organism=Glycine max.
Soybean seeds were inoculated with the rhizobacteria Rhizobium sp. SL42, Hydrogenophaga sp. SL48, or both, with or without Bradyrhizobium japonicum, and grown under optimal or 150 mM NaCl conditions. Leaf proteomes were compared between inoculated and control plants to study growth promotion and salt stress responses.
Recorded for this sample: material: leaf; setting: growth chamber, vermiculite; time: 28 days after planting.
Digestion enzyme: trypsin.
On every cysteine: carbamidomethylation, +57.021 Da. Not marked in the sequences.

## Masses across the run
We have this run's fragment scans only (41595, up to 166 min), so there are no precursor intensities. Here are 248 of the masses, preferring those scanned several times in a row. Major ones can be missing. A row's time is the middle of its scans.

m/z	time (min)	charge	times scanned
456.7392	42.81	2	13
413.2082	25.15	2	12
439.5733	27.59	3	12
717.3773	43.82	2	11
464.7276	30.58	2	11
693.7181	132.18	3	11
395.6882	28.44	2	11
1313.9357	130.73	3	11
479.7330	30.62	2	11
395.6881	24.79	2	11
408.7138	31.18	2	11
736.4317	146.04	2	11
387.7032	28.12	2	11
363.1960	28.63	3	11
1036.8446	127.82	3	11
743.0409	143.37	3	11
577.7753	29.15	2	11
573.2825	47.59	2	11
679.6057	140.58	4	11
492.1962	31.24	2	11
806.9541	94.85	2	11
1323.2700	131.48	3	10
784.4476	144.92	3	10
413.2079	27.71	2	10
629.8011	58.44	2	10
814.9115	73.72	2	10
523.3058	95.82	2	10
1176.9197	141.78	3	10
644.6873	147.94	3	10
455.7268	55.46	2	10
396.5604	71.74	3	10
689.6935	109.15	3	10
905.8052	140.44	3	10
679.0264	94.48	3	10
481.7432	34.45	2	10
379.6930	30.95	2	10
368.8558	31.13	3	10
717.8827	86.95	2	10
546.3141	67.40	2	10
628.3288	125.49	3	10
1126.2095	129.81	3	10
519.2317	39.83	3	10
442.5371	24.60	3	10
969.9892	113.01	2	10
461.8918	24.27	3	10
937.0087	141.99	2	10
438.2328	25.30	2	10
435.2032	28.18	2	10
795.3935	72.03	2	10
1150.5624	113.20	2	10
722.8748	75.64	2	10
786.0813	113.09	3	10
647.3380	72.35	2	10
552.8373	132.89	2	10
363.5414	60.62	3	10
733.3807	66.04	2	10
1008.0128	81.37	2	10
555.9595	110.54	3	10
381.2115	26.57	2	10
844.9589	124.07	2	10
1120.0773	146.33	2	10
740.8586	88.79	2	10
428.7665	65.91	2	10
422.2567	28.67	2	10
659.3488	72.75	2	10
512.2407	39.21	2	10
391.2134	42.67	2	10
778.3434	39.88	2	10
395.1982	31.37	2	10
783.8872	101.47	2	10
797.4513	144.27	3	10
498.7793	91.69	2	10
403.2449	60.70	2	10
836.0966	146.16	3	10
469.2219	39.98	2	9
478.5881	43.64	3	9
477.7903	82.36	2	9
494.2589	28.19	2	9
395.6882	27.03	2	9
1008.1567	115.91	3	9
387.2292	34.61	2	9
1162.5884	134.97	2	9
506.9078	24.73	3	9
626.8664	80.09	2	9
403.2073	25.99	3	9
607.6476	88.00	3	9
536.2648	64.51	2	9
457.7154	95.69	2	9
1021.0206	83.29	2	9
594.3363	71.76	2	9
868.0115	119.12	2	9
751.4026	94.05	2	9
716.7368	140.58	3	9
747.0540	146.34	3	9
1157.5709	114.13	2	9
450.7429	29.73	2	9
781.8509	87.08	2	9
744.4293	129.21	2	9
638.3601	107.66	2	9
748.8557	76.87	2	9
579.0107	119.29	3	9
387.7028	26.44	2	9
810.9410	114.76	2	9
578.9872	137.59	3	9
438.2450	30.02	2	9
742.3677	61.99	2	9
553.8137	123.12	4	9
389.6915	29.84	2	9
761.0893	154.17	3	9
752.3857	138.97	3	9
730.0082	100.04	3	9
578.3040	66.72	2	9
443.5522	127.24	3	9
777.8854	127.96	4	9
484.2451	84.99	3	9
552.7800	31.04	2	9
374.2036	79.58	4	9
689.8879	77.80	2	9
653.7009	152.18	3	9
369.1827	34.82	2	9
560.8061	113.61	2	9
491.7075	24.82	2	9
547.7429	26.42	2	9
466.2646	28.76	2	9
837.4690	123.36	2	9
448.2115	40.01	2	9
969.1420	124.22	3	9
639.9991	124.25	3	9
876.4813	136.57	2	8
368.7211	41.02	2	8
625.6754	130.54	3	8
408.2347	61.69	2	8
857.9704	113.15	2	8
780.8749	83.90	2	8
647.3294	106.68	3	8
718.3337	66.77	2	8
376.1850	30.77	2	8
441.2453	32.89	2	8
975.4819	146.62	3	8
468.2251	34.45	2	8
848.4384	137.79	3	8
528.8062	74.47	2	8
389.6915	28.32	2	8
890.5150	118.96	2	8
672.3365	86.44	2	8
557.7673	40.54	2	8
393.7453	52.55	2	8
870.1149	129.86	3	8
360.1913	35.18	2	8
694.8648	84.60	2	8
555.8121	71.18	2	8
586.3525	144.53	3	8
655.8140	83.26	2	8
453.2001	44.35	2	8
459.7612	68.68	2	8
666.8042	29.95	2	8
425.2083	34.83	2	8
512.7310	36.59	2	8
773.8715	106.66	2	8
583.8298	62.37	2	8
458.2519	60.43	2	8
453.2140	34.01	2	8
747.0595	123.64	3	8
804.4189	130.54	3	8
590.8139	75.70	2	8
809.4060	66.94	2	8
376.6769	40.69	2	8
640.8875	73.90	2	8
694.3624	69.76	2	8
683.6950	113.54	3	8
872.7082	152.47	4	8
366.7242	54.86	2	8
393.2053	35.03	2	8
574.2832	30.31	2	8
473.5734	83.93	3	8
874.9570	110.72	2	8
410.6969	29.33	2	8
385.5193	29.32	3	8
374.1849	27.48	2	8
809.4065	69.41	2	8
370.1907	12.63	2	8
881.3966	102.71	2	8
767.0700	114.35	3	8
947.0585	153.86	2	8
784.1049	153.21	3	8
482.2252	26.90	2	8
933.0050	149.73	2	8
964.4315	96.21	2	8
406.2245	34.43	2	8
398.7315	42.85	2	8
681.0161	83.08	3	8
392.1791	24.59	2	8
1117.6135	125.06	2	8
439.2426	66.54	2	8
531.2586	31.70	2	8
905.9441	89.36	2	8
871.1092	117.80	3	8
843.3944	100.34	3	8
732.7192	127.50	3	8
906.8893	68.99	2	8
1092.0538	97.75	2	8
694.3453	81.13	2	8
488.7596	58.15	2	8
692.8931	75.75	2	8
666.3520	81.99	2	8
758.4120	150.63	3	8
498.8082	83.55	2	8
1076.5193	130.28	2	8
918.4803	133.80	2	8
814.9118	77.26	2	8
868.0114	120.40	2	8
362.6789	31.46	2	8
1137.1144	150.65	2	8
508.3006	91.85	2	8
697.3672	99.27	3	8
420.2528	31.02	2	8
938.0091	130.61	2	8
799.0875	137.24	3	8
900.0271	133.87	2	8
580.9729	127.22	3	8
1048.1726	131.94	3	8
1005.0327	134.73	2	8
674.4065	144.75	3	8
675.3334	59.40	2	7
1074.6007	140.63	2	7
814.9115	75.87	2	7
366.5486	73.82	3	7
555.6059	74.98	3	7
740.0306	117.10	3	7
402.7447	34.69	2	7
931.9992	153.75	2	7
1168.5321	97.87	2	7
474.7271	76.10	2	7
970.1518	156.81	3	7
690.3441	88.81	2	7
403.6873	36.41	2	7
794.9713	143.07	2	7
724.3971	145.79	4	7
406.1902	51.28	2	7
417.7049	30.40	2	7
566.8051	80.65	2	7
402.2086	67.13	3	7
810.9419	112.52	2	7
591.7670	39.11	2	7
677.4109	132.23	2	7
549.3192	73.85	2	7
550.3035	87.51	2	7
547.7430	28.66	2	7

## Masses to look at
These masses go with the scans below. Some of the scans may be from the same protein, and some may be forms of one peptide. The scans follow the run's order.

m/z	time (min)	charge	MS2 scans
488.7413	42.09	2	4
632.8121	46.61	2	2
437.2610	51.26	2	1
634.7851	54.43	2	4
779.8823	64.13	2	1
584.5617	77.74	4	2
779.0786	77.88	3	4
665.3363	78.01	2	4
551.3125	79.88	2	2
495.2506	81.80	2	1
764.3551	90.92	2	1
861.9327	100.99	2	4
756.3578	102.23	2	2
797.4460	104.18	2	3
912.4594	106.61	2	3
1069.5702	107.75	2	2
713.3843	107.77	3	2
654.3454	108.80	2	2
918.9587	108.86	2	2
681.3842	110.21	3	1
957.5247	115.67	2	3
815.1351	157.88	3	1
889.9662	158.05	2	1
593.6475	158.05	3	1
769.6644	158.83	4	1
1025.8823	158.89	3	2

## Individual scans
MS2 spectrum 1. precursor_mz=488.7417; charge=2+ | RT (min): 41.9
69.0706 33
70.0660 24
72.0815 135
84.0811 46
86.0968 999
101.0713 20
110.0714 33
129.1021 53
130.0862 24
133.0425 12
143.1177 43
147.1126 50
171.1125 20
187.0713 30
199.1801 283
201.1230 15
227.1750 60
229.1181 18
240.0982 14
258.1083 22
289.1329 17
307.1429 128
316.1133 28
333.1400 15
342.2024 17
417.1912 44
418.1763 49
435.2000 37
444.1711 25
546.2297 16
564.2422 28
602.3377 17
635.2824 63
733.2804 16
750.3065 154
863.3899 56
Proposed peptide: ILDAEQCK
Estimated probability: 99%
Protein: Cytosol aminopeptidase domain-containing protein (LOC100808230, I1N7G4)
Interpreted peaks: 86.0968 = Imm-L/I, 199.1801 = a2+, 750.3065 = y6+, 307.1429 = y2+, 635.2824 = y5+, 227.1750 = b2+, 863.3899 = y7+, 129.1021 = y1-H2O+, 147.1126 = y1+, 418.1763 = y3-NH3+, 84.0811 = Imm-K-NH3, 417.1912 = y3-H2O+, 435.2000 = y3+, 187.0713 = internal-DA, 564.2422 = y4+, 316.1133 = internal-DAE, 444.1711 = internal-DAEQ, 130.0862 = y1-NH3+, 258.1083 = internal-EQ, 101.0713 = Imm-Q, 229.1181 = internal-LD, 342.2024 = b3+, 289.1329 = y2-H2O+, 733.2804 = y6-NH3+, 546.2297 = y4-H2O+, 201.1230 = internal-LD-CO, 240.0982 = internal-EQ-H2O, 133.0425 = Imm-C(cam)

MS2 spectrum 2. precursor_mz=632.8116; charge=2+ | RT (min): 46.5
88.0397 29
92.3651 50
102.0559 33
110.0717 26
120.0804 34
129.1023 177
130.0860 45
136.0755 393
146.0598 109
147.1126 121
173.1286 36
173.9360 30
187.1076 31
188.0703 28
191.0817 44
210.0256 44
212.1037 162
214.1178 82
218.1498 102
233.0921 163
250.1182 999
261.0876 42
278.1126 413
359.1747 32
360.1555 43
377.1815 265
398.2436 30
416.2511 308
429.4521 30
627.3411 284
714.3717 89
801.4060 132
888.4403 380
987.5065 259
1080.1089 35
Proposed peptide: NYVSSSPNPTAK
Estimated probability: 99%
Protein: Subtilisin-like protease (LOC100799654, I1MXJ1)
Interpreted peaks: 250.1182 = a2+, 278.1126 = b2+, 136.0755 = Imm-Y, 888.4403 = y9+, 416.2511 = y4+, 627.3411 = y6+, 377.1815 = b3+, 987.5065 = y10+, 129.1023 = y1-H2O+, 212.1037 = internal-PN, 801.4060 = y8+, 147.1126 = y1+, 218.1498 = y2+, 714.3717 = y7+, 130.0860 = y1-NH3+, 360.1555 = b3-NH3+, 261.0876 = b2-NH3+, 359.1747 = b3-H2O+, 187.1076 = internal-VS, 398.2436 = y4-H2O+

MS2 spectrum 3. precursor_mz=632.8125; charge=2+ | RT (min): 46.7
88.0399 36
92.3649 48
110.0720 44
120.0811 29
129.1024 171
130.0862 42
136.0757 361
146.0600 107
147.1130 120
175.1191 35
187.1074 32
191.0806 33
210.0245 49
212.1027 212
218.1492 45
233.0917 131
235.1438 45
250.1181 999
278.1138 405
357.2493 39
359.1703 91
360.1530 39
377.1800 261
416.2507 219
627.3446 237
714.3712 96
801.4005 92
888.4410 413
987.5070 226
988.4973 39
Same precursor as scan 2 and at about the same time. The peaks in common include that scan's y1+, y2+, y4+, y6+, y7+, y8+, y9+ and y10+.
Proposed peptide: NYVSSSPNPTAK
Estimated probability: 99%
Protein: Subtilisin-like protease (LOC100799654, I1MXJ1)
Interpreted peaks: 250.1181 = a2+, 888.4410 = y9+, 278.1138 = b2+, 136.0757 = Imm-Y, 377.1800 = b3+, 627.3446 = y6+, 987.5070 = y10+, 416.2507 = y4+, 212.1027 = internal-PN, 129.1024 = y1-H2O+, 147.1130 = y1+, 714.3712 = y7+, 801.4005 = y8+, 359.1703 = b3-H2O+, 218.1492 = y2+, 130.0862 = y1-NH3+, 360.1530 = b3-NH3+, 187.1074 = internal-VS

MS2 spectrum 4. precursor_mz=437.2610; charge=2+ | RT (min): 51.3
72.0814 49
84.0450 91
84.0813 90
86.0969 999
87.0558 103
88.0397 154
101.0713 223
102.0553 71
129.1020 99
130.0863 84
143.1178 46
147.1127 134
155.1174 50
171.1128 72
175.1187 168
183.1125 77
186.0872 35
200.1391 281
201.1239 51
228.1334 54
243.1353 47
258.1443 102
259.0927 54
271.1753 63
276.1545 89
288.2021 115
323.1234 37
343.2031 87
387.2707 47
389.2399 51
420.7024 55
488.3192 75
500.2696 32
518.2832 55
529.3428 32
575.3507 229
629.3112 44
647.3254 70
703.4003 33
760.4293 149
Proposed peptide: LGQSTVLR
Estimated probability: 99%
Protein: Cytosol aminopeptidase domain-containing protein (LOC100808230, I1N7G4)
Interpreted peaks: 86.0969 = Imm-L/I, 575.3507 = y5+, 101.0713 = Imm-Q, 175.1187 = y1+, 760.4293 = y7+, 288.2021 = y2+, 84.0450 = Imm-Q-NH3, 343.2031 = y6-H2O++, 183.1125 = internal-TV-H2O, 488.3192 = y4+, 171.1128 = b2+, 271.1753 = a3+, 201.1239 = internal-TV, 72.0814 = Imm-V, 387.2707 = y3+, 143.1178 = a2+, 186.0872 = internal-GQ

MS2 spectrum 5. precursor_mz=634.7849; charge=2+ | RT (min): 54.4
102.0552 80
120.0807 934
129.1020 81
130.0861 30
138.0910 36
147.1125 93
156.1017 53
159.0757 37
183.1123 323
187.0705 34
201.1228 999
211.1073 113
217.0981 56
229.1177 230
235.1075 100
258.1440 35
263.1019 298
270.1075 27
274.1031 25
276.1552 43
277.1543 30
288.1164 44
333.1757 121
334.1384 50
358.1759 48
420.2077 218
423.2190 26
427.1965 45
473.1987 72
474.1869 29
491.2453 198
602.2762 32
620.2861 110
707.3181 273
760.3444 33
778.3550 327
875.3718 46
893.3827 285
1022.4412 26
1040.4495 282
Proposed peptide: EVFDASEASGEK
Estimated probability: 99%
Protein: Cytosol aminopeptidase domain-containing protein (LOC100808230, I1N7G4)
Interpreted peaks: 201.1228 = a2+, 120.0807 = Imm-F, 778.3550 = y8+, 263.1019 = internal-FD, 893.3827 = y9+, 1040.4495 = y10+, 707.3181 = y7+, 229.1177 = b2+, 420.2077 = y4+, 491.2453 = y5+, 333.1757 = y3+, 211.1073 = b2-H2O+, 620.2861 = y6+, 235.1075 = internal-FD-CO, 147.1125 = y1+, 129.1020 = y1-H2O+, 102.0552 = a1+, 473.1987 = b4-H2O+, 334.1384 = internal-FDA, 358.1759 = b3-H2O+, 875.3718 = y9-H2O+, 288.1164 = internal-ASE, 276.1552 = y2+, 159.0757 = internal-AS, 258.1440 = y2-H2O+, 187.0705 = internal-DA, 760.3444 = y8-H2O+, 602.2762 = y6-H2O+, 130.0861 = y1-NH3+, 270.1075 = internal-ASE-H2O, 1022.4412 = y10-H2O+, 274.1031 = internal-DAS

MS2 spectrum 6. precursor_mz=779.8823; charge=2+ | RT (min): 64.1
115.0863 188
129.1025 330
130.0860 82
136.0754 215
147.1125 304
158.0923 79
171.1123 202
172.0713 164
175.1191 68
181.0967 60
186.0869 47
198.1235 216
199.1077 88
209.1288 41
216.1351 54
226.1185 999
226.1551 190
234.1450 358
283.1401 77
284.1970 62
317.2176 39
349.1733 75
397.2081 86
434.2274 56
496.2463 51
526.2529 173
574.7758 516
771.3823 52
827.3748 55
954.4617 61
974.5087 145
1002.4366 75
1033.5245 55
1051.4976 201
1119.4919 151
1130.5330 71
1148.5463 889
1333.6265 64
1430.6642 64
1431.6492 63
Proposed peptide: KPTIEYTAEEYSK
Estimated probability: 99%
Protein: Uncharacterized protein (LOC100819646, A0A0R0HXT4)
Interpreted peaks: 234.1450 = y2+, 129.1025 = y1-H2O+, 147.1125 = y1+, 136.0754 = Imm-Y, 226.1551 = b2+, 526.2529 = y4+, 1119.4919 = y9+, 397.2081 = y3+, 130.0860 = y1-NH3+, 1333.6265 = y11+, 1430.6642 = y12+, 1033.5245 = b9+, 827.3748 = y7+, 216.1351 = y2-H2O+, 771.3823 = precursor-NH3++, 209.1288 = b2-NH3+

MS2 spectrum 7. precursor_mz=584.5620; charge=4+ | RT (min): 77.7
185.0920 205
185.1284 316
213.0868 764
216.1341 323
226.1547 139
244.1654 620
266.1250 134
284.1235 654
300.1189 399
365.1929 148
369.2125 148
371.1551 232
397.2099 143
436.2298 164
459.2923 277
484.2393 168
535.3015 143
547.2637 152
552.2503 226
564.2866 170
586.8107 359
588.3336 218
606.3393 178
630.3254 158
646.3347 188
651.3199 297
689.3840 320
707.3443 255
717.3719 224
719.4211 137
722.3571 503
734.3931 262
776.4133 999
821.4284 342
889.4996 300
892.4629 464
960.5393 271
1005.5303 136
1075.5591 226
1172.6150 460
Proposed peptide: SAQAGHVAVALASPDALSTESKPK
Estimated probability: 99%
Protein: Cytosol aminopeptidase domain-containing protein (LOC100808230, I1N7G4)
Interpreted peaks: 776.4133 = y7+, 213.0868 = internal-PD, 284.1235 = internal-PDA, 244.1654 = y2+, 722.3571 = b8+, 892.4629 = b10+, 1172.6150 = y11+, 300.1189 = internal-SPD, 586.8107 = y11++, 821.4284 = b9+, 216.1341 = internal-SK, 689.3840 = y6+, 185.1284 = internal-AL, 889.4996 = y8+, 651.3199 = b7+, 459.2923 = y4+, 960.5393 = y9+, 371.1551 = internal-ASPD, 552.2503 = b6+, 1075.5591 = y10+, 588.3336 = y5+, 185.0920 = internal-SP, 484.2393 = internal-PDALS, 630.3254 = y12++, 369.2125 = internal-LASP, 365.1929 = internal-AGHV, 397.2099 = internal-PDAL, 226.1547 = y2-H2O+, 266.1250 = internal-AGH

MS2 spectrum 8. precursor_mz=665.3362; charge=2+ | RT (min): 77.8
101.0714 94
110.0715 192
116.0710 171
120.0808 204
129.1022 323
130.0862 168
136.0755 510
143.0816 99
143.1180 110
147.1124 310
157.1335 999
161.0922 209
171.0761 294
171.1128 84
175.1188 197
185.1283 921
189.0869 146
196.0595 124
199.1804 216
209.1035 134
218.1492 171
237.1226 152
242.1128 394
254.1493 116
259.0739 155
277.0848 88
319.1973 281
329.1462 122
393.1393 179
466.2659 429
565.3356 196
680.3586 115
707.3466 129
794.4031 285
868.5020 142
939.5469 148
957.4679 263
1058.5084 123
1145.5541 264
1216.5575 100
Proposed peptide: IASTYNDVFTAK
Estimated probability: 99%
Protein: Cytosol aminopeptidase domain-containing protein (LOC100808230, I1N7G4)
Interpreted peaks: 157.1335 = a2+, 185.1283 = b2+, 136.0755 = Imm-Y, 466.2659 = y4+, 129.1022 = y1-H2O+, 147.1124 = y1+, 171.0761 = internal-ST-H2O, 794.4031 = y7+, 319.1973 = y3+, 1145.5541 = y10+, 957.4679 = y8+, 161.0922 = internal-ST-CO, 120.0808 = Imm-F, 565.3356 = y5+, 393.1393 = internal-YND, 218.1492 = y2+, 130.0862 = y1-NH3+, 189.0869 = internal-ST, 1058.5084 = y9+, 329.1462 = internal-NDV, 254.1493 = b3-H2O+, 680.3586 = y6+

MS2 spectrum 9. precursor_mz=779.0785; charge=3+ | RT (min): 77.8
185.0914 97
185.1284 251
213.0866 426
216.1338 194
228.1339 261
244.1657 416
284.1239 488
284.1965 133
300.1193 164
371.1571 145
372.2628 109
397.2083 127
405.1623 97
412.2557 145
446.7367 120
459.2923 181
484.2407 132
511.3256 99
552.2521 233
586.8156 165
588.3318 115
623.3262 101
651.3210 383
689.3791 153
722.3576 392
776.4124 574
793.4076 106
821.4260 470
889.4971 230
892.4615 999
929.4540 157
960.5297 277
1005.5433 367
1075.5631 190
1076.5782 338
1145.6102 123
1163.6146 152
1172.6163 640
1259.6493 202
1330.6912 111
The same neutral mass as scan 7, at another charge and at about the same time. The peaks in common include that scan's y5+, y6+, y7+, y8+, y9+, y10+, y11+ and y11++.
Proposed peptide: SAQAGHVAVALASPDALSTESKPK
Estimated probability: 99%
Protein: Cytosol aminopeptidase domain-containing protein (LOC100808230, I1N7G4)
Interpreted peaks: 892.4615 = b10+, 1172.6163 = y11+, 776.4124 = y7+, 284.1239 = internal-PDA, 821.4260 = b9+, 213.0866 = internal-PD, 244.1657 = y2+, 722.3576 = b8+, 651.3210 = b7+, 1005.5433 = b11+, 1076.5782 = b12+, 960.5297 = y9+, 185.1284 = internal-AL, 552.2521 = b6+, 889.4971 = y8+, 1259.6493 = y12+, 216.1338 = internal-SK, 1075.5631 = y10+, 459.2923 = y4+, 586.8156 = y11++, 300.1193 = internal-SPD, 689.3791 = y6+, 1163.6146 = b13+, 371.1571 = internal-ASPD, 284.1965 = internal-VAL, 484.2407 = internal-PDALS, 397.2083 = internal-PDAL, 1145.6102 = b13-H2O+, 446.7367 = b10++, 588.3318 = y5+, 1330.6912 = y13+, 372.2628 = y3+, 623.3262 = a7+, 405.1623 = internal-STES, 185.0914 = internal-SP

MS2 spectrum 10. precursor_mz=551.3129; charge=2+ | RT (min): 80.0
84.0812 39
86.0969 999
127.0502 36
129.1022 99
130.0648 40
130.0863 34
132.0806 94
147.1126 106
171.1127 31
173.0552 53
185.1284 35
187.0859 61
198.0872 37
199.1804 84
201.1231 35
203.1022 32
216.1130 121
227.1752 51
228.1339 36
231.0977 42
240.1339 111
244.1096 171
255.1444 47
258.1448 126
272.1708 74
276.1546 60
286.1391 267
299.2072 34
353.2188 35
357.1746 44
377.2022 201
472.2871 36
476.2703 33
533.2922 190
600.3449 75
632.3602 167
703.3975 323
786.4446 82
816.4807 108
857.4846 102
Proposed peptide: GDLLAVGVTEK
Estimated probability: 50%
Other candidates: GDILAVGVTEK (50%)
Leucine and isoleucine cannot be told apart here.
Protein: Cytosol aminopeptidase domain-containing protein (LOC100808230, I1N7G4)
Interpreted peaks under the best match: 86.0969 = Imm-L/I, 703.3975 = y7+, 286.1391 = b3+, 377.2022 = y3+, 533.2922 = y5+, 632.3602 = y6+, 258.1448 = a3+, 816.4807 = y8+, 147.1126 = y1+, 129.1022 = y1-H2O+, 199.1804 = internal-LL-CO, 276.1546 = y2+, 173.0552 = b2+, 227.1752 = internal-LL, 231.0977 = internal-TE, 84.0812 = Imm-K-NH3, 228.1339 = internal-AVG, 201.1231 = internal-VT, 185.1284 = internal-LA, 130.0863 = y1-NH3+, 476.2703 = y4+, 203.1022 = internal-TE-CO, 171.1127 = internal-AV
Apparently also in the isolation window: GWASVQSIPR/2 at m/z 550.80, with 244.1096 = b2+, 272.1708 = y2+, 472.2871 = y4+, 600.3449 = y5+, 786.4446 = y7+, 857.4846 = y8+

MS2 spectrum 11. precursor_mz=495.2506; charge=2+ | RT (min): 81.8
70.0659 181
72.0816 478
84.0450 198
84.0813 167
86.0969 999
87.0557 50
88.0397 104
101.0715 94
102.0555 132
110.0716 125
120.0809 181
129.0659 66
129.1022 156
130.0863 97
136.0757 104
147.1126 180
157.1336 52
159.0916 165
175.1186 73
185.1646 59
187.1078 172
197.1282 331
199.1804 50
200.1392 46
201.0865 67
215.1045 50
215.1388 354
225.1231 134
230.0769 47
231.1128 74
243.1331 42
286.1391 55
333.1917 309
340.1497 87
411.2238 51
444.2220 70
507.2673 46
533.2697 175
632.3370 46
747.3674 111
Proposed peptide: ELDVAEWK
Estimated probability: 99%
Protein: Cytosol aminopeptidase domain-containing protein (LOC100808230, I1N7G4)
Interpreted peaks: 86.0969 = Imm-L/I, 72.0816 = Imm-V, 215.1388 = a2+, 333.1917 = y2+, 84.0450 = Imm-E-H2O, 147.1126 = y1+, 533.2697 = y4+, 84.0813 = Imm-K-NH3, 159.0916 = Imm-W, 129.1022 = y1-H2O+, 225.1231 = b2-H2O+, 102.0555 = a1+, 747.3674 = y6+, 88.0397 = Imm-D, 130.0863 = y1-NH3+, 340.1497 = b3-H2O+, 444.2220 = y3-H2O+, 201.0865 = internal-AE, 286.1391 = internal-DVA, 632.3370 = y5+, 243.1331 = b2+

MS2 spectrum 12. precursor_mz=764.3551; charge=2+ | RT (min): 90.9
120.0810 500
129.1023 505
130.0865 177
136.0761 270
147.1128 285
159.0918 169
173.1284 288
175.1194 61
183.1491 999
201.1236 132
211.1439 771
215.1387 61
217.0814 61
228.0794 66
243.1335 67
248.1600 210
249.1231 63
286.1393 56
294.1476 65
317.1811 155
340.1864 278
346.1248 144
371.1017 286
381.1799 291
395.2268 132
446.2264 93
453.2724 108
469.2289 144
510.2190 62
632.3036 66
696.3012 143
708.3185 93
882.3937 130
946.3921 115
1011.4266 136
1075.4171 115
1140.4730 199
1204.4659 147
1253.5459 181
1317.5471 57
Proposed peptide: LPLEESYWESM(+15.99)K
Estimated probability: 99%
Protein: Cytosol aminopeptidase domain-containing protein (LOC100808230, I1N7G4)
Interpreted peaks: 183.1491 = a2+, 211.1439 = b2+, 129.1023 = y1-H2O+, 381.1799 = y3+, 147.1128 = y1+, 340.1864 = internal-PLE, 136.0761 = Imm-Y, 130.0865 = y1-NH3+, 159.0918 = Imm-W, 317.1811 = y3-CH4SO+, 1204.4659 = y9+, 346.1248 = internal-EES, 469.2289 = internal-PLEE, 696.3012 = y5+, 882.3937 = y7-CH4SO+, 946.3921 = y7+, 453.2724 = b4+, 446.2264 = y4-CH4SO+, 243.1335 = internal-LE, 632.3036 = y5-CH4SO+, 294.1476 = y2+, 510.2190 = y4+, 217.0814 = internal-ES, 215.1387 = internal-LE-CO, 1317.5471 = y10+

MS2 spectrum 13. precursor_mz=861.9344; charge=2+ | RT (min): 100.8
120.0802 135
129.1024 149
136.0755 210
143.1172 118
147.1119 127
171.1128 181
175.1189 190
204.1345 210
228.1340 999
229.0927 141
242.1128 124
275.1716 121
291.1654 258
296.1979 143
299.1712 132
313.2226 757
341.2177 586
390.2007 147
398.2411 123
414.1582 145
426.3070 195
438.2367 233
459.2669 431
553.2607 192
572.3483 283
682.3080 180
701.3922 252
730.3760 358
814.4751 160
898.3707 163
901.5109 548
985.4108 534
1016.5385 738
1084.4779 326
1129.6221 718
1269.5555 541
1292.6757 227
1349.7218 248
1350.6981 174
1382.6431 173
Proposed peptide: LGGLLGQVSSEEDFSGK
Estimated probability: 99%
Protein: Cytosol aminopeptidase domain-containing protein (LOC100808230, I1N7G4)
Interpreted peaks: 228.1340 = b3+, 313.2226 = a4+, 341.2177 = b4+, 1269.5555 = y12+, 985.4108 = y9+, 1084.4779 = y10+, 291.1654 = y3+, 438.2367 = y4+, 204.1345 = y2+, 553.2607 = y5+, 171.1128 = b2+, 682.3080 = y6+, 1382.6431 = y13+, 898.3707 = y8+, 129.1024 = y1-H2O+, 120.0802 = Imm-F, 299.1712 = internal-LGQ, 147.1119 = y1+, 398.2411 = internal-LGQV, 143.1172 = a2+

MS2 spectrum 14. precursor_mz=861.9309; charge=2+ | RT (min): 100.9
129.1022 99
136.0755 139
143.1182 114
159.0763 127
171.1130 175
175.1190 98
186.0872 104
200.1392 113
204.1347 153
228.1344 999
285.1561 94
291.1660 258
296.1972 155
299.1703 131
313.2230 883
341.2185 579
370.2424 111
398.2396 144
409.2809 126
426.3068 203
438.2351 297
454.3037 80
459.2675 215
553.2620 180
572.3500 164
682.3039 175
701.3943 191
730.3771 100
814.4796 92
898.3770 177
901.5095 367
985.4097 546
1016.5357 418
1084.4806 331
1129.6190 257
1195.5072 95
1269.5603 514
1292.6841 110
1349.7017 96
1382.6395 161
Same precursor as scan 13 and at about the same time. Shared peaks include that scan's y4+, y5+, y6+, y8+, y9+, y10+, y12+ and y13+.
Proposed peptide: LGGLLGQVSSEEDFSGK
Estimated probability: 99%
Protein: Cytosol aminopeptidase domain-containing protein (LOC100808230, I1N7G4)
Interpreted peaks: 228.1344 = b3+, 313.2230 = a4+, 341.2185 = b4+, 985.4097 = y9+, 1269.5603 = y12+, 1084.4806 = y10+, 438.2351 = y4+, 291.1660 = y3+, 426.3068 = a5+, 553.2620 = y5+, 898.3770 = y8+, 171.1130 = b2+, 682.3039 = y6+, 1382.6395 = y13+, 204.1347 = y2+, 398.2396 = internal-LGQV, 299.1703 = internal-LGQ, 143.1182 = a2+, 200.1392 = a3+, 186.0872 = internal-GQ, 129.1022 = y1-H2O+, 1195.5072 = y11-NH3+, 285.1561 = internal-GQV, 454.3037 = b5+

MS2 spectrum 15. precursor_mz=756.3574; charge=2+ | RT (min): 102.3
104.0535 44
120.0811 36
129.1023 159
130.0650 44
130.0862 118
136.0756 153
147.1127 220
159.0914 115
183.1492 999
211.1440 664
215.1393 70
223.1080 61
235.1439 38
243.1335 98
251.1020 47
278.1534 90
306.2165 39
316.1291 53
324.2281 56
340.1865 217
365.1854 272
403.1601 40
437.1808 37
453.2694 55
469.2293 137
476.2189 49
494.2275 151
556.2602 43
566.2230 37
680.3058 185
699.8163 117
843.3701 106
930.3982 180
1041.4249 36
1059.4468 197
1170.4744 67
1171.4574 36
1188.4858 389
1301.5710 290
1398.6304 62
Against scan 12, this peptide measures about 16.00 Da lighter. The peaks in common include that scan's b2+, b4+ and y1+. Moved by the same mass: that scan's y2+ to 278.1534, y3+ to 365.1854, y4+ to 494.2275, y5+ to 680.3058, y7+ to 930.3982.
Proposed peptide: LPLEESYWESMK
Estimated probability: 99%
Protein: Cytosol aminopeptidase domain-containing protein (LOC100808230, I1N7G4)
Interpreted peaks: 183.1492 = a2+, 211.1440 = b2+, 1188.4858 = y9+, 1301.5710 = y10+, 365.1854 = y3+, 147.1127 = y1+, 340.1865 = internal-PLE, 1059.4468 = y8+, 680.3058 = y5+, 930.3982 = y7+, 129.1023 = y1-H2O+, 136.0756 = Imm-Y, 494.2275 = y4+, 469.2293 = internal-PLEE, 130.0862 = y1-NH3+, 699.8163 = y11++, 159.0914 = Imm-W, 843.3701 = y6+, 243.1335 = internal-LE, 278.1534 = y2+, 215.1393 = internal-LE-CO, 1170.4744 = y9-H2O+, 1398.6304 = y11+, 223.1080 = internal-SY-CO, 324.2281 = b3+, 453.2694 = b4+, 316.1291 = internal-WE, 476.2189 = y4-H2O+, 251.1020 = internal-SY, 104.0535 = Imm-M, 556.2602 = internal-PLEES, 403.1601 = internal-WES, 306.2165 = b3-H2O+, 566.2230 = internal-ESYW, 437.1808 = internal-SYW, 1041.4249 = y8-H2O+, 1171.4574 = y9-NH3+

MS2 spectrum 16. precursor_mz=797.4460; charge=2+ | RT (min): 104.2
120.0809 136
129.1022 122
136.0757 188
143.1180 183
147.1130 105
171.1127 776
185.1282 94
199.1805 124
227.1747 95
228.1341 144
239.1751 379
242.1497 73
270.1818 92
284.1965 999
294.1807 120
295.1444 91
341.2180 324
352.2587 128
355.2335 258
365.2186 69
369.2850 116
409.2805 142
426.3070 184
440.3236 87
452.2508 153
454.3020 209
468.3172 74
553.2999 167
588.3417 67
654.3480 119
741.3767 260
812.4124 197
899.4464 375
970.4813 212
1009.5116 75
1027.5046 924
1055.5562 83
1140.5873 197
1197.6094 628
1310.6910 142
Proposed peptide: VALLGLGASASTTSAFK
Estimated probability: 99%
Protein: Cytosol aminopeptidase domain-containing protein (LOC100808230, I1N7G4)
Interpreted peaks: 284.1965 = b3+, 1027.5046 = y11+, 171.1127 = b2+, 1197.6094 = y13+, 899.4464 = y9+, 341.2180 = internal-LGLG, 741.3767 = y7+, 355.2335 = internal-ALLG, 970.4813 = y10+, 454.3020 = b5+, 1140.5873 = y12+, 812.4124 = y8+, 426.3070 = a5+, 143.1180 = a2+, 553.2999 = y5+, 452.2508 = y4+, 228.1341 = internal-GLG, 1310.6910 = y14+, 120.0809 = Imm-F, 199.1805 = internal-LL-CO, 129.1022 = y1-H2O+, 294.1807 = y2+, 654.3480 = y6+, 147.1130 = y1+, 227.1747 = internal-LL, 185.1282 = internal-AL, 242.1497 = internal-LGA, 365.2186 = y3+

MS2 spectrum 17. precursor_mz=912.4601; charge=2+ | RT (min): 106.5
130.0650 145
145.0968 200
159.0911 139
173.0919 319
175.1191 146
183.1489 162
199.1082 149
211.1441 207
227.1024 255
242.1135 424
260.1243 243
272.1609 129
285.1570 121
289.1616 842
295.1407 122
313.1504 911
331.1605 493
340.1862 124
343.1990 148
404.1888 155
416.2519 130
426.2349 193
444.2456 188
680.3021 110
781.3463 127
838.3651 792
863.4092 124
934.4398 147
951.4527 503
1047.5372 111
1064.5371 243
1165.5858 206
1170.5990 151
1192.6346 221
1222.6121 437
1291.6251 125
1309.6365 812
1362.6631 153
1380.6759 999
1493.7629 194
Proposed peptide: TASAIASGTLLGTFEDNR
Estimated probability: 99%
Protein: Cytosol aminopeptidase domain-containing protein (LOC100808230, I1N7G4)
Interpreted peaks: 1380.6759 = y13+, 313.1504 = b4-H2O+, 289.1616 = y2+, 1309.6365 = y12+, 838.3651 = y7+, 951.4527 = y8+, 331.1605 = b4+, 1222.6121 = y11+, 242.1135 = b3-H2O+, 173.0919 = b2+, 260.1243 = b3+, 1064.5371 = y9+, 1165.5858 = y10+, 145.0968 = a2+, 1493.7629 = y14+, 426.2349 = b5-H2O+, 444.2456 = b5+, 404.1888 = y3+, 1362.6631 = y13-H2O+, 343.1990 = internal-ASAI, 175.1191 = y1+, 416.2519 = a5+, 272.1609 = internal-SAI, 781.3463 = y6+, 1291.6251 = y12-H2O+, 680.3021 = y5+

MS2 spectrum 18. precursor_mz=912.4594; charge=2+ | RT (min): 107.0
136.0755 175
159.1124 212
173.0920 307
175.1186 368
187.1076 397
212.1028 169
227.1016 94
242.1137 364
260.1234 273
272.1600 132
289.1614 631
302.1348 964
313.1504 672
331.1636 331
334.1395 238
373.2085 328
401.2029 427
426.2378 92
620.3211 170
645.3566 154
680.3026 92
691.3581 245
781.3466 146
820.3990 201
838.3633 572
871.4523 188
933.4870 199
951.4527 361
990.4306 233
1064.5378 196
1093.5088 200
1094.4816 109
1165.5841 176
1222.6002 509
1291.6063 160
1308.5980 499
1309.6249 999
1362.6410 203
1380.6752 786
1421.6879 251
Same precursor as scan 17. The peaks in common include scan 17's y6+, y7+, y8+, y9+, y10+, y11+, y12+ and y13+.
Proposed peptide: TASAIASGTLLGTFEDNR
Estimated probability: 99%
Protein: Cytosol aminopeptidase domain-containing protein (LOC100808230, I1N7G4)
Interpreted peaks: 1309.6249 = y12+, 1380.6752 = y13+, 313.1504 = b4-H2O+, 289.1614 = y2+, 838.3633 = y7+, 1222.6002 = y11+, 175.1186 = y1+, 242.1137 = b3-H2O+, 951.4527 = y8+, 331.1636 = b4+, 173.0920 = b2+, 260.1234 = b3+, 1064.5378 = y9+, 1165.5841 = y10+, 781.3466 = y6+, 272.1600 = internal-SAI, 426.2378 = b5-H2O+, 680.3026 = y5+

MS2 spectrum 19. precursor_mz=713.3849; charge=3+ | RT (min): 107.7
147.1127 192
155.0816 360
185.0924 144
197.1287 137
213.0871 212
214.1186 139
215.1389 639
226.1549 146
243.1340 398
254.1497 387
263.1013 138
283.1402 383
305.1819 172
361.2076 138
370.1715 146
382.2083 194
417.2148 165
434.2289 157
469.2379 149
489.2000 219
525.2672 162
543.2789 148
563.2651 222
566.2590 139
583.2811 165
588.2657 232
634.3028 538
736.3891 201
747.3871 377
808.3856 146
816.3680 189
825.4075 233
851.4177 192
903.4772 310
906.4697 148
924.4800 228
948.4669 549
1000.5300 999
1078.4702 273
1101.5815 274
Proposed peptide: ELVNSPANVLTPGVLAEEASK
Estimated probability: 99%
Protein: Cytosol aminopeptidase domain-containing protein (LOC100808230, I1N7G4)
Interpreted peaks: 1000.5300 = y10+, 215.1389 = a2+, 634.3028 = y6+, 243.1340 = b2+, 254.1497 = internal-PGV, 283.1402 = internal-PAN, 747.3871 = y7+, 155.0816 = internal-PG, 903.4772 = y9+, 1101.5815 = y11+, 825.4075 = b8+, 924.4800 = b9+, 563.2651 = y5+, 382.2083 = internal-PANV, 147.1127 = y1+, 305.1819 = y3+, 525.2672 = b5-H2O+, 434.2289 = y4+, 543.2789 = b5+, 906.4697 = b9-H2O+, 370.1715 = internal-NSPA, 808.3856 = b8-NH3+, 185.0924 = internal-SP, 214.1186 = internal-VN

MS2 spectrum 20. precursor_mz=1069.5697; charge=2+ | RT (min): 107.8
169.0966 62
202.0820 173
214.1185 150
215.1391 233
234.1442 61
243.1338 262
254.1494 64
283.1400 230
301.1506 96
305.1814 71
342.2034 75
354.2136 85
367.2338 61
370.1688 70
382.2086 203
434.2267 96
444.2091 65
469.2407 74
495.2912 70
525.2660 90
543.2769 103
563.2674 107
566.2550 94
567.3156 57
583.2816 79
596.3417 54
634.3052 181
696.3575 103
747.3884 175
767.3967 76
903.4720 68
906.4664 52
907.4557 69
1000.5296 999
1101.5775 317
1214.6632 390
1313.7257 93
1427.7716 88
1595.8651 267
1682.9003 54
The same neutral mass as scan 19, at another charge and at about the same time. Recurring here: that scan's y3+, y4+, y5+, y6+, y7+, y9+, y10+ and y11+.
Proposed peptide: ELVNSPANVLTPGVLAEEASK
Estimated probability: 99%
Protein: Cytosol aminopeptidase domain-containing protein (LOC100808230, I1N7G4)
Interpreted peaks: 1000.5296 = y10+, 1214.6632 = y12+, 1101.5775 = y11+, 1595.8651 = y16+, 243.1338 = b2+, 215.1391 = a2+, 283.1400 = internal-PAN, 382.2086 = internal-PANV, 634.3052 = y6+, 747.3884 = y7+, 202.0820 = internal-NS, 214.1185 = internal-VN, 563.2674 = y5+, 543.2769 = b5+, 301.1506 = internal-VNS, 434.2267 = y4+, 1313.7257 = y13+, 525.2660 = b5-H2O+, 1427.7716 = y14+, 342.2034 = b3+, 305.1814 = y3+, 495.2912 = internal-PANVL, 370.1688 = internal-NSPA, 907.4557 = b9-NH3+, 903.4720 = y9+, 254.1494 = internal-PGV, 169.0966 = internal-PA, 234.1442 = y2+, 367.2338 = internal-PGVL, 567.3156 = internal-PGVLAE, 596.3417 = internal-PANVLT, 1682.9003 = y17+, 906.4664 = b9-H2O+

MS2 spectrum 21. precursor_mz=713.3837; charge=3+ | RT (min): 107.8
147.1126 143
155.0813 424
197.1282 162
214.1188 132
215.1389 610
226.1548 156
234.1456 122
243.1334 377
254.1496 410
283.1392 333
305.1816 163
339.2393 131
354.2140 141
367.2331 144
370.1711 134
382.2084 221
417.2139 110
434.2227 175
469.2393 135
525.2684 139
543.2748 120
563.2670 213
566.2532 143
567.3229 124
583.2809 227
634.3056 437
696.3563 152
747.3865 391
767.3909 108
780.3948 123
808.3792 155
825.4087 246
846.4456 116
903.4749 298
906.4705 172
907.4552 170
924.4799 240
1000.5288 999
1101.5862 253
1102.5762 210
Same precursor as scan 19 and at about the same time. Recurring here: that scan's y3+, y4+, y5+, y6+, y7+, y9+, y10+ and y11+.
Proposed peptide: ELVNSPANVLTPGVLAEEASK
Estimated probability: 99%
Protein: Cytosol aminopeptidase domain-containing protein (LOC100808230, I1N7G4)
Interpreted peaks: 1000.5288 = y10+, 215.1389 = a2+, 634.3056 = y6+, 155.0813 = internal-PG, 254.1496 = internal-PGV, 747.3865 = y7+, 243.1334 = b2+, 283.1392 = internal-PAN, 903.4749 = y9+, 1101.5862 = y11+, 825.4087 = b8+, 924.4799 = b9+, 382.2084 = internal-PANV, 563.2670 = y5+, 434.2227 = y4+, 906.4705 = b9-H2O+, 907.4552 = b9-NH3+, 305.1816 = y3+, 808.3792 = b8-NH3+, 367.2331 = internal-PGVL, 147.1126 = y1+, 525.2684 = b5-H2O+, 370.1711 = internal-NSPA, 214.1188 = internal-VN, 234.1456 = y2+, 543.2748 = b5+, 846.4456 = y8+

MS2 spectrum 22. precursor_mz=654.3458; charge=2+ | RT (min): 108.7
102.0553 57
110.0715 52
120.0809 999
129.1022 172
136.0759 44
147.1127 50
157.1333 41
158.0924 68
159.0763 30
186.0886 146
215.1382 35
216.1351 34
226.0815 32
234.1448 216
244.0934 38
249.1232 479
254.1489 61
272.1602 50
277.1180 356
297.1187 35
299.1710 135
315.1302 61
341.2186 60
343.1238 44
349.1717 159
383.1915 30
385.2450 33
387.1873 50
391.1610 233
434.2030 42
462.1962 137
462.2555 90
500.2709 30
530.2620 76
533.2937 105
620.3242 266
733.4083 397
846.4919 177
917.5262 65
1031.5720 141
Proposed peptide: FENAILSALDSK
Estimated probability: 99%
Protein: Cytosol aminopeptidase domain-containing protein (LOC100808230, I1N7G4)
Interpreted peaks: 120.0809 = Imm-F, 249.1232 = a2+, 733.4083 = y7+, 277.1180 = b2+, 620.3242 = y6+, 391.1610 = b3+, 234.1448 = y2+, 846.4919 = y8+, 129.1022 = y1-H2O+, 349.1717 = y3+, 186.0886 = internal-NA, 1031.5720 = y10+, 462.1962 = b4+, 299.1710 = internal-NAI, 533.2937 = y5+, 462.2555 = y4+, 158.0924 = internal-NA-CO, 917.5262 = y9+, 254.1489 = internal-LSA-H2O, 315.1302 = internal-ENA, 102.0553 = Imm-E, 387.1873 = internal-SALD, 147.1127 = y1+, 272.1602 = internal-LSA, 434.2030 = a4+, 244.0934 = internal-EN, 297.1187 = internal-ENA-H2O, 216.1351 = y2-H2O+, 385.2450 = internal-AILS, 226.0815 = internal-EN-H2O, 159.0763 = internal-SA

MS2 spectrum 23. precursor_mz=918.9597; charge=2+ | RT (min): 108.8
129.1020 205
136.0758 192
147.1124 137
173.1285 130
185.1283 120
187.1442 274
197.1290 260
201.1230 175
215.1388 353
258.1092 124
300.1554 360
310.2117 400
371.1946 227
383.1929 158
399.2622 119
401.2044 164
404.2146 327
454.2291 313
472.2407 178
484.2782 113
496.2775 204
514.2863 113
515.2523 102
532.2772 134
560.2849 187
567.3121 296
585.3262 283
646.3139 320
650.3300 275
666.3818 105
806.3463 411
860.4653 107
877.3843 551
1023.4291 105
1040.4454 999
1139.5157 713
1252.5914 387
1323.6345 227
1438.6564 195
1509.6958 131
Proposed peptide: LTLADALVYACNQGAEK
Estimated probability: 99%
Protein: Cytosol aminopeptidase domain-containing protein (LOC100808230, I1N7G4)
Interpreted peaks: 1040.4454 = y9+, 1139.5157 = y10+, 877.3843 = y8+, 806.3463 = y7+, 310.2117 = b3-H2O+, 1252.5914 = y11+, 300.1554 = internal-LAD, 215.1388 = b2+, 404.2146 = y4+, 646.3139 = y6+, 567.3121 = b6-H2O+, 585.3262 = b6+, 187.1442 = a2+, 197.1290 = b2-H2O+, 1323.6345 = y12+, 371.1946 = internal-LADA, 129.1020 = y1-H2O+, 496.2775 = b5-H2O+, 1438.6564 = y13+, 136.0758 = Imm-Y, 401.2044 = internal-TLAD, 147.1124 = y1+, 532.2772 = y5+, 1509.6958 = y14+, 258.1092 = internal-ADA, 185.1283 = internal-LA, 399.2622 = b4+, 514.2863 = b5+, 1023.4291 = y9-NH3+, 515.2523 = y5-NH3+

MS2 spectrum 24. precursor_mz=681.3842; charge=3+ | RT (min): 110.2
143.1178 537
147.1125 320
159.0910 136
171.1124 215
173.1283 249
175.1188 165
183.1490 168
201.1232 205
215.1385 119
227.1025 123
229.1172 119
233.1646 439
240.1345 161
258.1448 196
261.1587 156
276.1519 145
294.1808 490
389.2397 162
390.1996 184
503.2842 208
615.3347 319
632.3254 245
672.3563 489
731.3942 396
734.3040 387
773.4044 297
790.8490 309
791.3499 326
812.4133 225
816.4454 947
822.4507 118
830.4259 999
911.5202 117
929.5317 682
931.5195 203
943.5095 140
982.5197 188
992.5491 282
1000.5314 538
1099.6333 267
Proposed peptide: KSVLSSVDIIGLGTGPELEK
Estimated probability: 99%
Protein: Cytosol aminopeptidase domain-containing protein (LOC100808230, I1N7G4)
Interpreted peaks: 830.4259 = y8+, 816.4454 = b8+, 929.5317 = b9+, 1000.5314 = y10+, 143.1178 = internal-IG-CO, 672.3563 = y6+, 147.1125 = y1+, 615.3347 = y5+, 773.4044 = y7+, 1099.6333 = b11+, 173.1283 = internal-LS-CO, 812.4133 = y8-H2O+, 171.1124 = internal-IG, 201.1232 = internal-LS, 258.1448 = y2-H2O+, 982.5197 = y10-H2O+, 389.2397 = y3+, 276.1519 = y2+, 943.5095 = y9+, 227.1025 = internal-PE, 229.1172 = internal-DI, 911.5202 = b9-H2O+

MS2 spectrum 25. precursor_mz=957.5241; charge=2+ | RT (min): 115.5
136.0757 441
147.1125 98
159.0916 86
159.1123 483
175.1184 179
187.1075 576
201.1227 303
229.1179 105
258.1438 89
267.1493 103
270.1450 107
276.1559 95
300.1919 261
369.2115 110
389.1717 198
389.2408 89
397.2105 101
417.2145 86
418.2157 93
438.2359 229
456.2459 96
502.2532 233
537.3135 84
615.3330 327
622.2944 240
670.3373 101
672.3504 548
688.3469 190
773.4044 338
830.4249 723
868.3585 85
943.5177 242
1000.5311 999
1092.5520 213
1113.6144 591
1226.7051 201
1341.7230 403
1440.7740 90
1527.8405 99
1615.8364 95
Against scan 24, this peptide measures about 128.10 Da lighter. Shared peaks include that scan's y2+, y3+, y5+, y6+, y7+, y8+, y9+ and y10+. Shifted by that mass: scan 24's b8+ to 688.3469 (b7+ here).
Proposed peptide: SVLSSVDIIGLGTGPELEK
Estimated probability: 99%
Protein: Cytosol aminopeptidase domain-containing protein (LOC100808230, I1N7G4)
Interpreted peaks: 1000.5311 = y10+, 830.4249 = y8+, 1113.6144 = y11+, 187.1075 = b2+, 672.3504 = y6+, 159.1123 = a2+, 1341.7230 = y13+, 773.4044 = y7+, 615.3330 = y5+, 201.1227 = internal-LS, 300.1919 = b3+, 943.5177 = y9+, 1226.7051 = y12+, 688.3469 = b7+, 369.2115 = b4-H2O+, 229.1179 = internal-DI, 397.2105 = internal-GPEL, 670.3373 = b7-H2O+, 1527.8405 = y15+, 147.1125 = y1+, 456.2459 = b5-H2O+, 276.1559 = y2+, 1440.7740 = y14+, 389.2408 = y3+, 258.1438 = y2-H2O+

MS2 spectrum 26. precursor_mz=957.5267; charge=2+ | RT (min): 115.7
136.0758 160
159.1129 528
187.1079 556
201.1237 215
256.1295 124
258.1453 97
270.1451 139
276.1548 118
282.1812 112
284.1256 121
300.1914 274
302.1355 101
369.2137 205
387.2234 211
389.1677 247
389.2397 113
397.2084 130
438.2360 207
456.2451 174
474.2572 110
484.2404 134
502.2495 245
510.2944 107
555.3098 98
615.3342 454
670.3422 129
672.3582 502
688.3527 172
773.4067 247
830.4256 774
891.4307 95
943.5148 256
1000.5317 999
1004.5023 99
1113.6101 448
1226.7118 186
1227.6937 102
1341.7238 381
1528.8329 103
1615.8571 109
Same precursor as scan 25 and at about the same time. Recurring here: scan 25's y6+, y7+, y8+, y9+, y10+, y11+, y12+ and y13+.
Proposed peptide: SVLSSVDIIGLGTGPELEK
Estimated probability: 99%
Protein: Cytosol aminopeptidase domain-containing protein (LOC100808230, I1N7G4)
Interpreted peaks: 1000.5317 = y10+, 830.4256 = y8+, 187.1079 = b2+, 159.1129 = a2+, 672.3582 = y6+, 615.3342 = y5+, 1113.6101 = y11+, 1341.7238 = y13+, 300.1914 = b3+, 943.5148 = y9+, 389.1677 = internal-SSVD, 773.4067 = y7+, 201.1237 = internal-LS, 387.2234 = b4+, 369.2137 = b4-H2O+, 1226.7118 = y12+, 456.2451 = b5-H2O+, 688.3527 = b7+, 397.2084 = internal-GPEL, 670.3422 = b7-H2O+, 256.1295 = internal-TGP, 284.1256 = internal-GPE, 276.1548 = y2+, 389.2397 = y3+, 282.1812 = b3-H2O+, 474.2572 = b5+, 302.1355 = internal-SVD, 555.3098 = b6-H2O+, 258.1453 = y2-H2O+

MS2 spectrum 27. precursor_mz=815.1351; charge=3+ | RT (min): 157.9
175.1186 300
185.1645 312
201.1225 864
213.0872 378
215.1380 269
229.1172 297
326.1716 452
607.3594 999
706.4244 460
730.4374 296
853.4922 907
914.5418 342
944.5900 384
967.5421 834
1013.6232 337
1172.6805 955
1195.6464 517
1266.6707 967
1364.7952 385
Proposed peptide: VLKPGIEDILVADLNFVYVVAR
Estimated probability: 90%
Protein: ABC1 atypical kinase-like domain-containing protein (GLYMA_02G219300, A0A0R0KZU2)
Interpreted peaks: 607.3594 = y5+, 1266.6707 = y11+, 1172.6805 = y21++, 853.4922 = y7+, 201.1225 = internal-DI-CO, 967.5421 = y8+, 1195.6464 = y10+, 706.4244 = y6+, 185.1645 = a2+, 175.1186 = y1+, 229.1172 = internal-DI, 730.4374 = b14-NH3++

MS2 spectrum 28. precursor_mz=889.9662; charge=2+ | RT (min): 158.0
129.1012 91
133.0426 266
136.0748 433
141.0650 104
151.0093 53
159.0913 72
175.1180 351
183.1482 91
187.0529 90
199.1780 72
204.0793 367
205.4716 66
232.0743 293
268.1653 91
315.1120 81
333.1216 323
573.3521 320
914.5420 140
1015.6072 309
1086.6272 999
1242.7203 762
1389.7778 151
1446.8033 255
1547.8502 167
Proposed peptide: CATGFGVATLVEWVLR
Estimated probability: 99%
Protein: Cytosol aminopeptidase domain-containing protein (LOC100808230, I1N7G4)
Interpreted peaks: 1086.6272 = y9+, 1242.7203 = y11+, 204.0793 = a2+, 175.1180 = y1+, 333.1216 = b3+, 573.3521 = y4+, 232.0743 = b2+, 133.0426 = a1+, 1446.8033 = y13+, 1547.8502 = y14+, 1389.7778 = y12+, 914.5420 = y7+, 315.1120 = b3-H2O+, 159.0913 = Imm-W

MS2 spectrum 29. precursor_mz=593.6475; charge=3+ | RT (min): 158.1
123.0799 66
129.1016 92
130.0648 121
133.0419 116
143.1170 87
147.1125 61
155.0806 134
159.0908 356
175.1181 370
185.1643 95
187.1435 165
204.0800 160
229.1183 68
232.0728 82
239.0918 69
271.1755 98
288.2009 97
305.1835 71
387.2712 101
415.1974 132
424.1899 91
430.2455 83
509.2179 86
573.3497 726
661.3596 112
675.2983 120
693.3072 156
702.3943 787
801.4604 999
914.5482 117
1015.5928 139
The same neutral mass as scan 28, in a different charge state and at about the same time. Shared peaks include that scan's b2+, y1+, y4+ and y7+.
Proposed peptide: CATGFGVATLVEWVLR
Estimated probability: 99%
Protein: Cytosol aminopeptidase domain-containing protein (LOC100808230, I1N7G4)
Interpreted peaks: 801.4604 = y6+, 702.3943 = y5+, 573.3497 = y4+, 175.1181 = y1+, 159.0908 = Imm-W, 204.0800 = a2+, 693.3072 = b7+, 1015.5928 = y8+, 415.1974 = internal-VEW, 675.2983 = b7-H2O+, 914.5482 = y7+, 133.0419 = a1+, 387.2712 = y3+, 271.1755 = y2-NH3+, 288.2009 = y2+, 232.0728 = b2+, 229.1183 = internal-VE

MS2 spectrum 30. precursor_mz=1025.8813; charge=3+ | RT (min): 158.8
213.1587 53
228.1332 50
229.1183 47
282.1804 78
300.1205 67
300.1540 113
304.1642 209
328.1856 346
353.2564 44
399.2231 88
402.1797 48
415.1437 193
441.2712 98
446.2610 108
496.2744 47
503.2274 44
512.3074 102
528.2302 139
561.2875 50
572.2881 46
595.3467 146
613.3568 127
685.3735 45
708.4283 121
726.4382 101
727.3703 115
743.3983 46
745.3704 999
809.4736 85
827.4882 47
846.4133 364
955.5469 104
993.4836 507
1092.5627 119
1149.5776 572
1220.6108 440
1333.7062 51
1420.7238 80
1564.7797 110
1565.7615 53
Proposed peptide: IVDLATLTGACIIGLGSSIAGVFTPSDDLAK
Estimated probability: 99%
Protein: Cytosol aminopeptidase domain-containing protein (LOC100808230, I1N7G4)
Interpreted peaks: 745.3704 = y7+, 1149.5776 = y11+, 993.4836 = y9+, 1220.6108 = y12+, 846.4133 = y8+, 328.1856 = b3+, 304.1642 = internal-GVF, 415.1437 = internal-PSDD, 595.3467 = b6-H2O+, 528.2302 = internal-PSDDL, 613.3568 = b6+, 708.4283 = b7-H2O+, 1092.5627 = y10+, 727.3703 = y7-H2O+, 300.1540 = internal-DLA, 1564.7797 = y16+, 446.2610 = y4+, 955.5469 = b10+, 512.3074 = b5+, 726.4382 = b7+, 441.2712 = b4+, 399.2231 = internal-VDLA, 809.4736 = b8-H2O+, 1420.7238 = y14+, 300.1205 = internal-PSD, 213.1587 = b2+, 1333.7062 = y13+, 228.1332 = internal-GLG, 561.2875 = y5+, 402.1797 = internal-GACI, 827.4882 = b8+, 229.1183 = internal-DL

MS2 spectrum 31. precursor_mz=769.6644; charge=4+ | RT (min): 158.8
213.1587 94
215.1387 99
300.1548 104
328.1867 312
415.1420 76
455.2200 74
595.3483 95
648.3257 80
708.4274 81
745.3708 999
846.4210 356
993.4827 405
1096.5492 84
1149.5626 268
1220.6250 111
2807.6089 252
The same neutral mass as scan 30, in a different charge state and at about the same time. The peaks in common include that scan's b2+, b3+, y7+, y8+, y9+, y11+ and y12+.
Proposed peptide: IVDLATLTGACIIGLGSSIAGVFTPSDDLAK
Estimated probability: 90%
Protein: Cytosol aminopeptidase domain-containing protein (LOC100808230, I1N7G4)
Interpreted peaks: 745.3708 = y7+, 993.4827 = y9+, 846.4210 = y8+, 328.1867 = b3+, 1149.5626 = y11+, 1220.6250 = y12+, 300.1548 = internal-DLA, 215.1387 = internal-TL, 595.3483 = b6-H2O+, 213.1587 = b2+, 1096.5492 = y22++, 708.4274 = b7-H2O+, 648.3257 = y6+, 415.1420 = internal-PSDD

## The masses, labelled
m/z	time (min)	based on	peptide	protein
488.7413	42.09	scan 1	ILDAEQCK	Cytosol aminopeptidase domain-containing protein (I1N7G4)
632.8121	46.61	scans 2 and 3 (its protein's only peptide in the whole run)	NYVSSSPNPTAK	Subtilisin-like protease (I1MXJ1) (rests on one peptide)
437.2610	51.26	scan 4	LGQSTVLR	Cytosol aminopeptidase domain-containing protein (I1N7G4)
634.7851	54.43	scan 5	EVFDASEASGEK	Cytosol aminopeptidase domain-containing protein (I1N7G4)
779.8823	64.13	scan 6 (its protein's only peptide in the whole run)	KPTIEYTAEEYSK	Uncharacterized protein (A0A0R0HXT4) (rests on one peptide)
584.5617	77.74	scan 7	SAQAGHVAVALASPDALSTESKPK	Cytosol aminopeptidase domain-containing protein (I1N7G4)
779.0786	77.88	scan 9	SAQAGHVAVALASPDALSTESKPK	Cytosol aminopeptidase domain-containing protein (I1N7G4)
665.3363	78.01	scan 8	IASTYNDVFTAK	Cytosol aminopeptidase domain-containing protein (I1N7G4)
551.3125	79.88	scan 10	GDLLAVGVTEK (I or L uncertain)	Cytosol aminopeptidase domain-containing protein (I1N7G4)
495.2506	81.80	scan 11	ELDVAEWK	Cytosol aminopeptidase domain-containing protein (I1N7G4)
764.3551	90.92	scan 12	LPLEESYWESM(+15.99)K	Cytosol aminopeptidase domain-containing protein (I1N7G4)
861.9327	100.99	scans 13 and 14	LGGLLGQVSSEEDFSGK	Cytosol aminopeptidase domain-containing protein (I1N7G4)
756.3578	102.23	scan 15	LPLEESYWESMK	Cytosol aminopeptidase domain-containing protein (I1N7G4)
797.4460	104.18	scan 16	VALLGLGASASTTSAFK	Cytosol aminopeptidase domain-containing protein (I1N7G4)
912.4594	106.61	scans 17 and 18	TASAIASGTLLGTFEDNR	Cytosol aminopeptidase domain-containing protein (I1N7G4)
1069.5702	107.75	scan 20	ELVNSPANVLTPGVLAEEASK	Cytosol aminopeptidase domain-containing protein (I1N7G4)
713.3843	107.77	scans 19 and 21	ELVNSPANVLTPGVLAEEASK	Cytosol aminopeptidase domain-containing protein (I1N7G4)
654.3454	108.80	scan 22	FENAILSALDSK	Cytosol aminopeptidase domain-containing protein (I1N7G4)
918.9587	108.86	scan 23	LTLADALVYACNQGAEK	Cytosol aminopeptidase domain-containing protein (I1N7G4)
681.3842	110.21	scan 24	KSVLSSVDIIGLGTGPELEK	Cytosol aminopeptidase domain-containing protein (I1N7G4)
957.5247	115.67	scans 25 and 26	SVLSSVDIIGLGTGPELEK	Cytosol aminopeptidase domain-containing protein (I1N7G4)
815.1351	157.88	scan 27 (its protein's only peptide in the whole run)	VLKPGIEDILVADLNFVYVVAR	ABC1 atypical kinase-like domain-containing protein (A0A0R0KZU2) (rests on one peptide)
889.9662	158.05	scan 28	CATGFGVATLVEWVLR	Cytosol aminopeptidase domain-containing protein (I1N7G4)
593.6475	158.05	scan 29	CATGFGVATLVEWVLR	Cytosol aminopeptidase domain-containing protein (I1N7G4)
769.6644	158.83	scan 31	IVDLATLTGACIIGLGSSIAGVFTPSDDLAK	Cytosol aminopeptidase domain-containing protein (I1N7G4)
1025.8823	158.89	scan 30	IVDLATLTGACIIGLGSSIAGVFTPSDDLAK	Cytosol aminopeptidase domain-containing protein (I1N7G4)

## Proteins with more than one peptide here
- Scans 1, 4, 5, 7, 8, 9, 10, 11, 12, 13, 14, 15, 16, 17, 18, 19, 20, 21, 22, 23, 24, 25, 26, 28, 29, 30 and 31: 18 peptides of Cytosol aminopeptidase domain-containing protein (LOC100808230, I1N7G4). These scans cover residues 84-102, 112-148, 158-174, 186-227, 234-253, 270-310, 441-500, 504-515 and 564-579 of its 582 residues.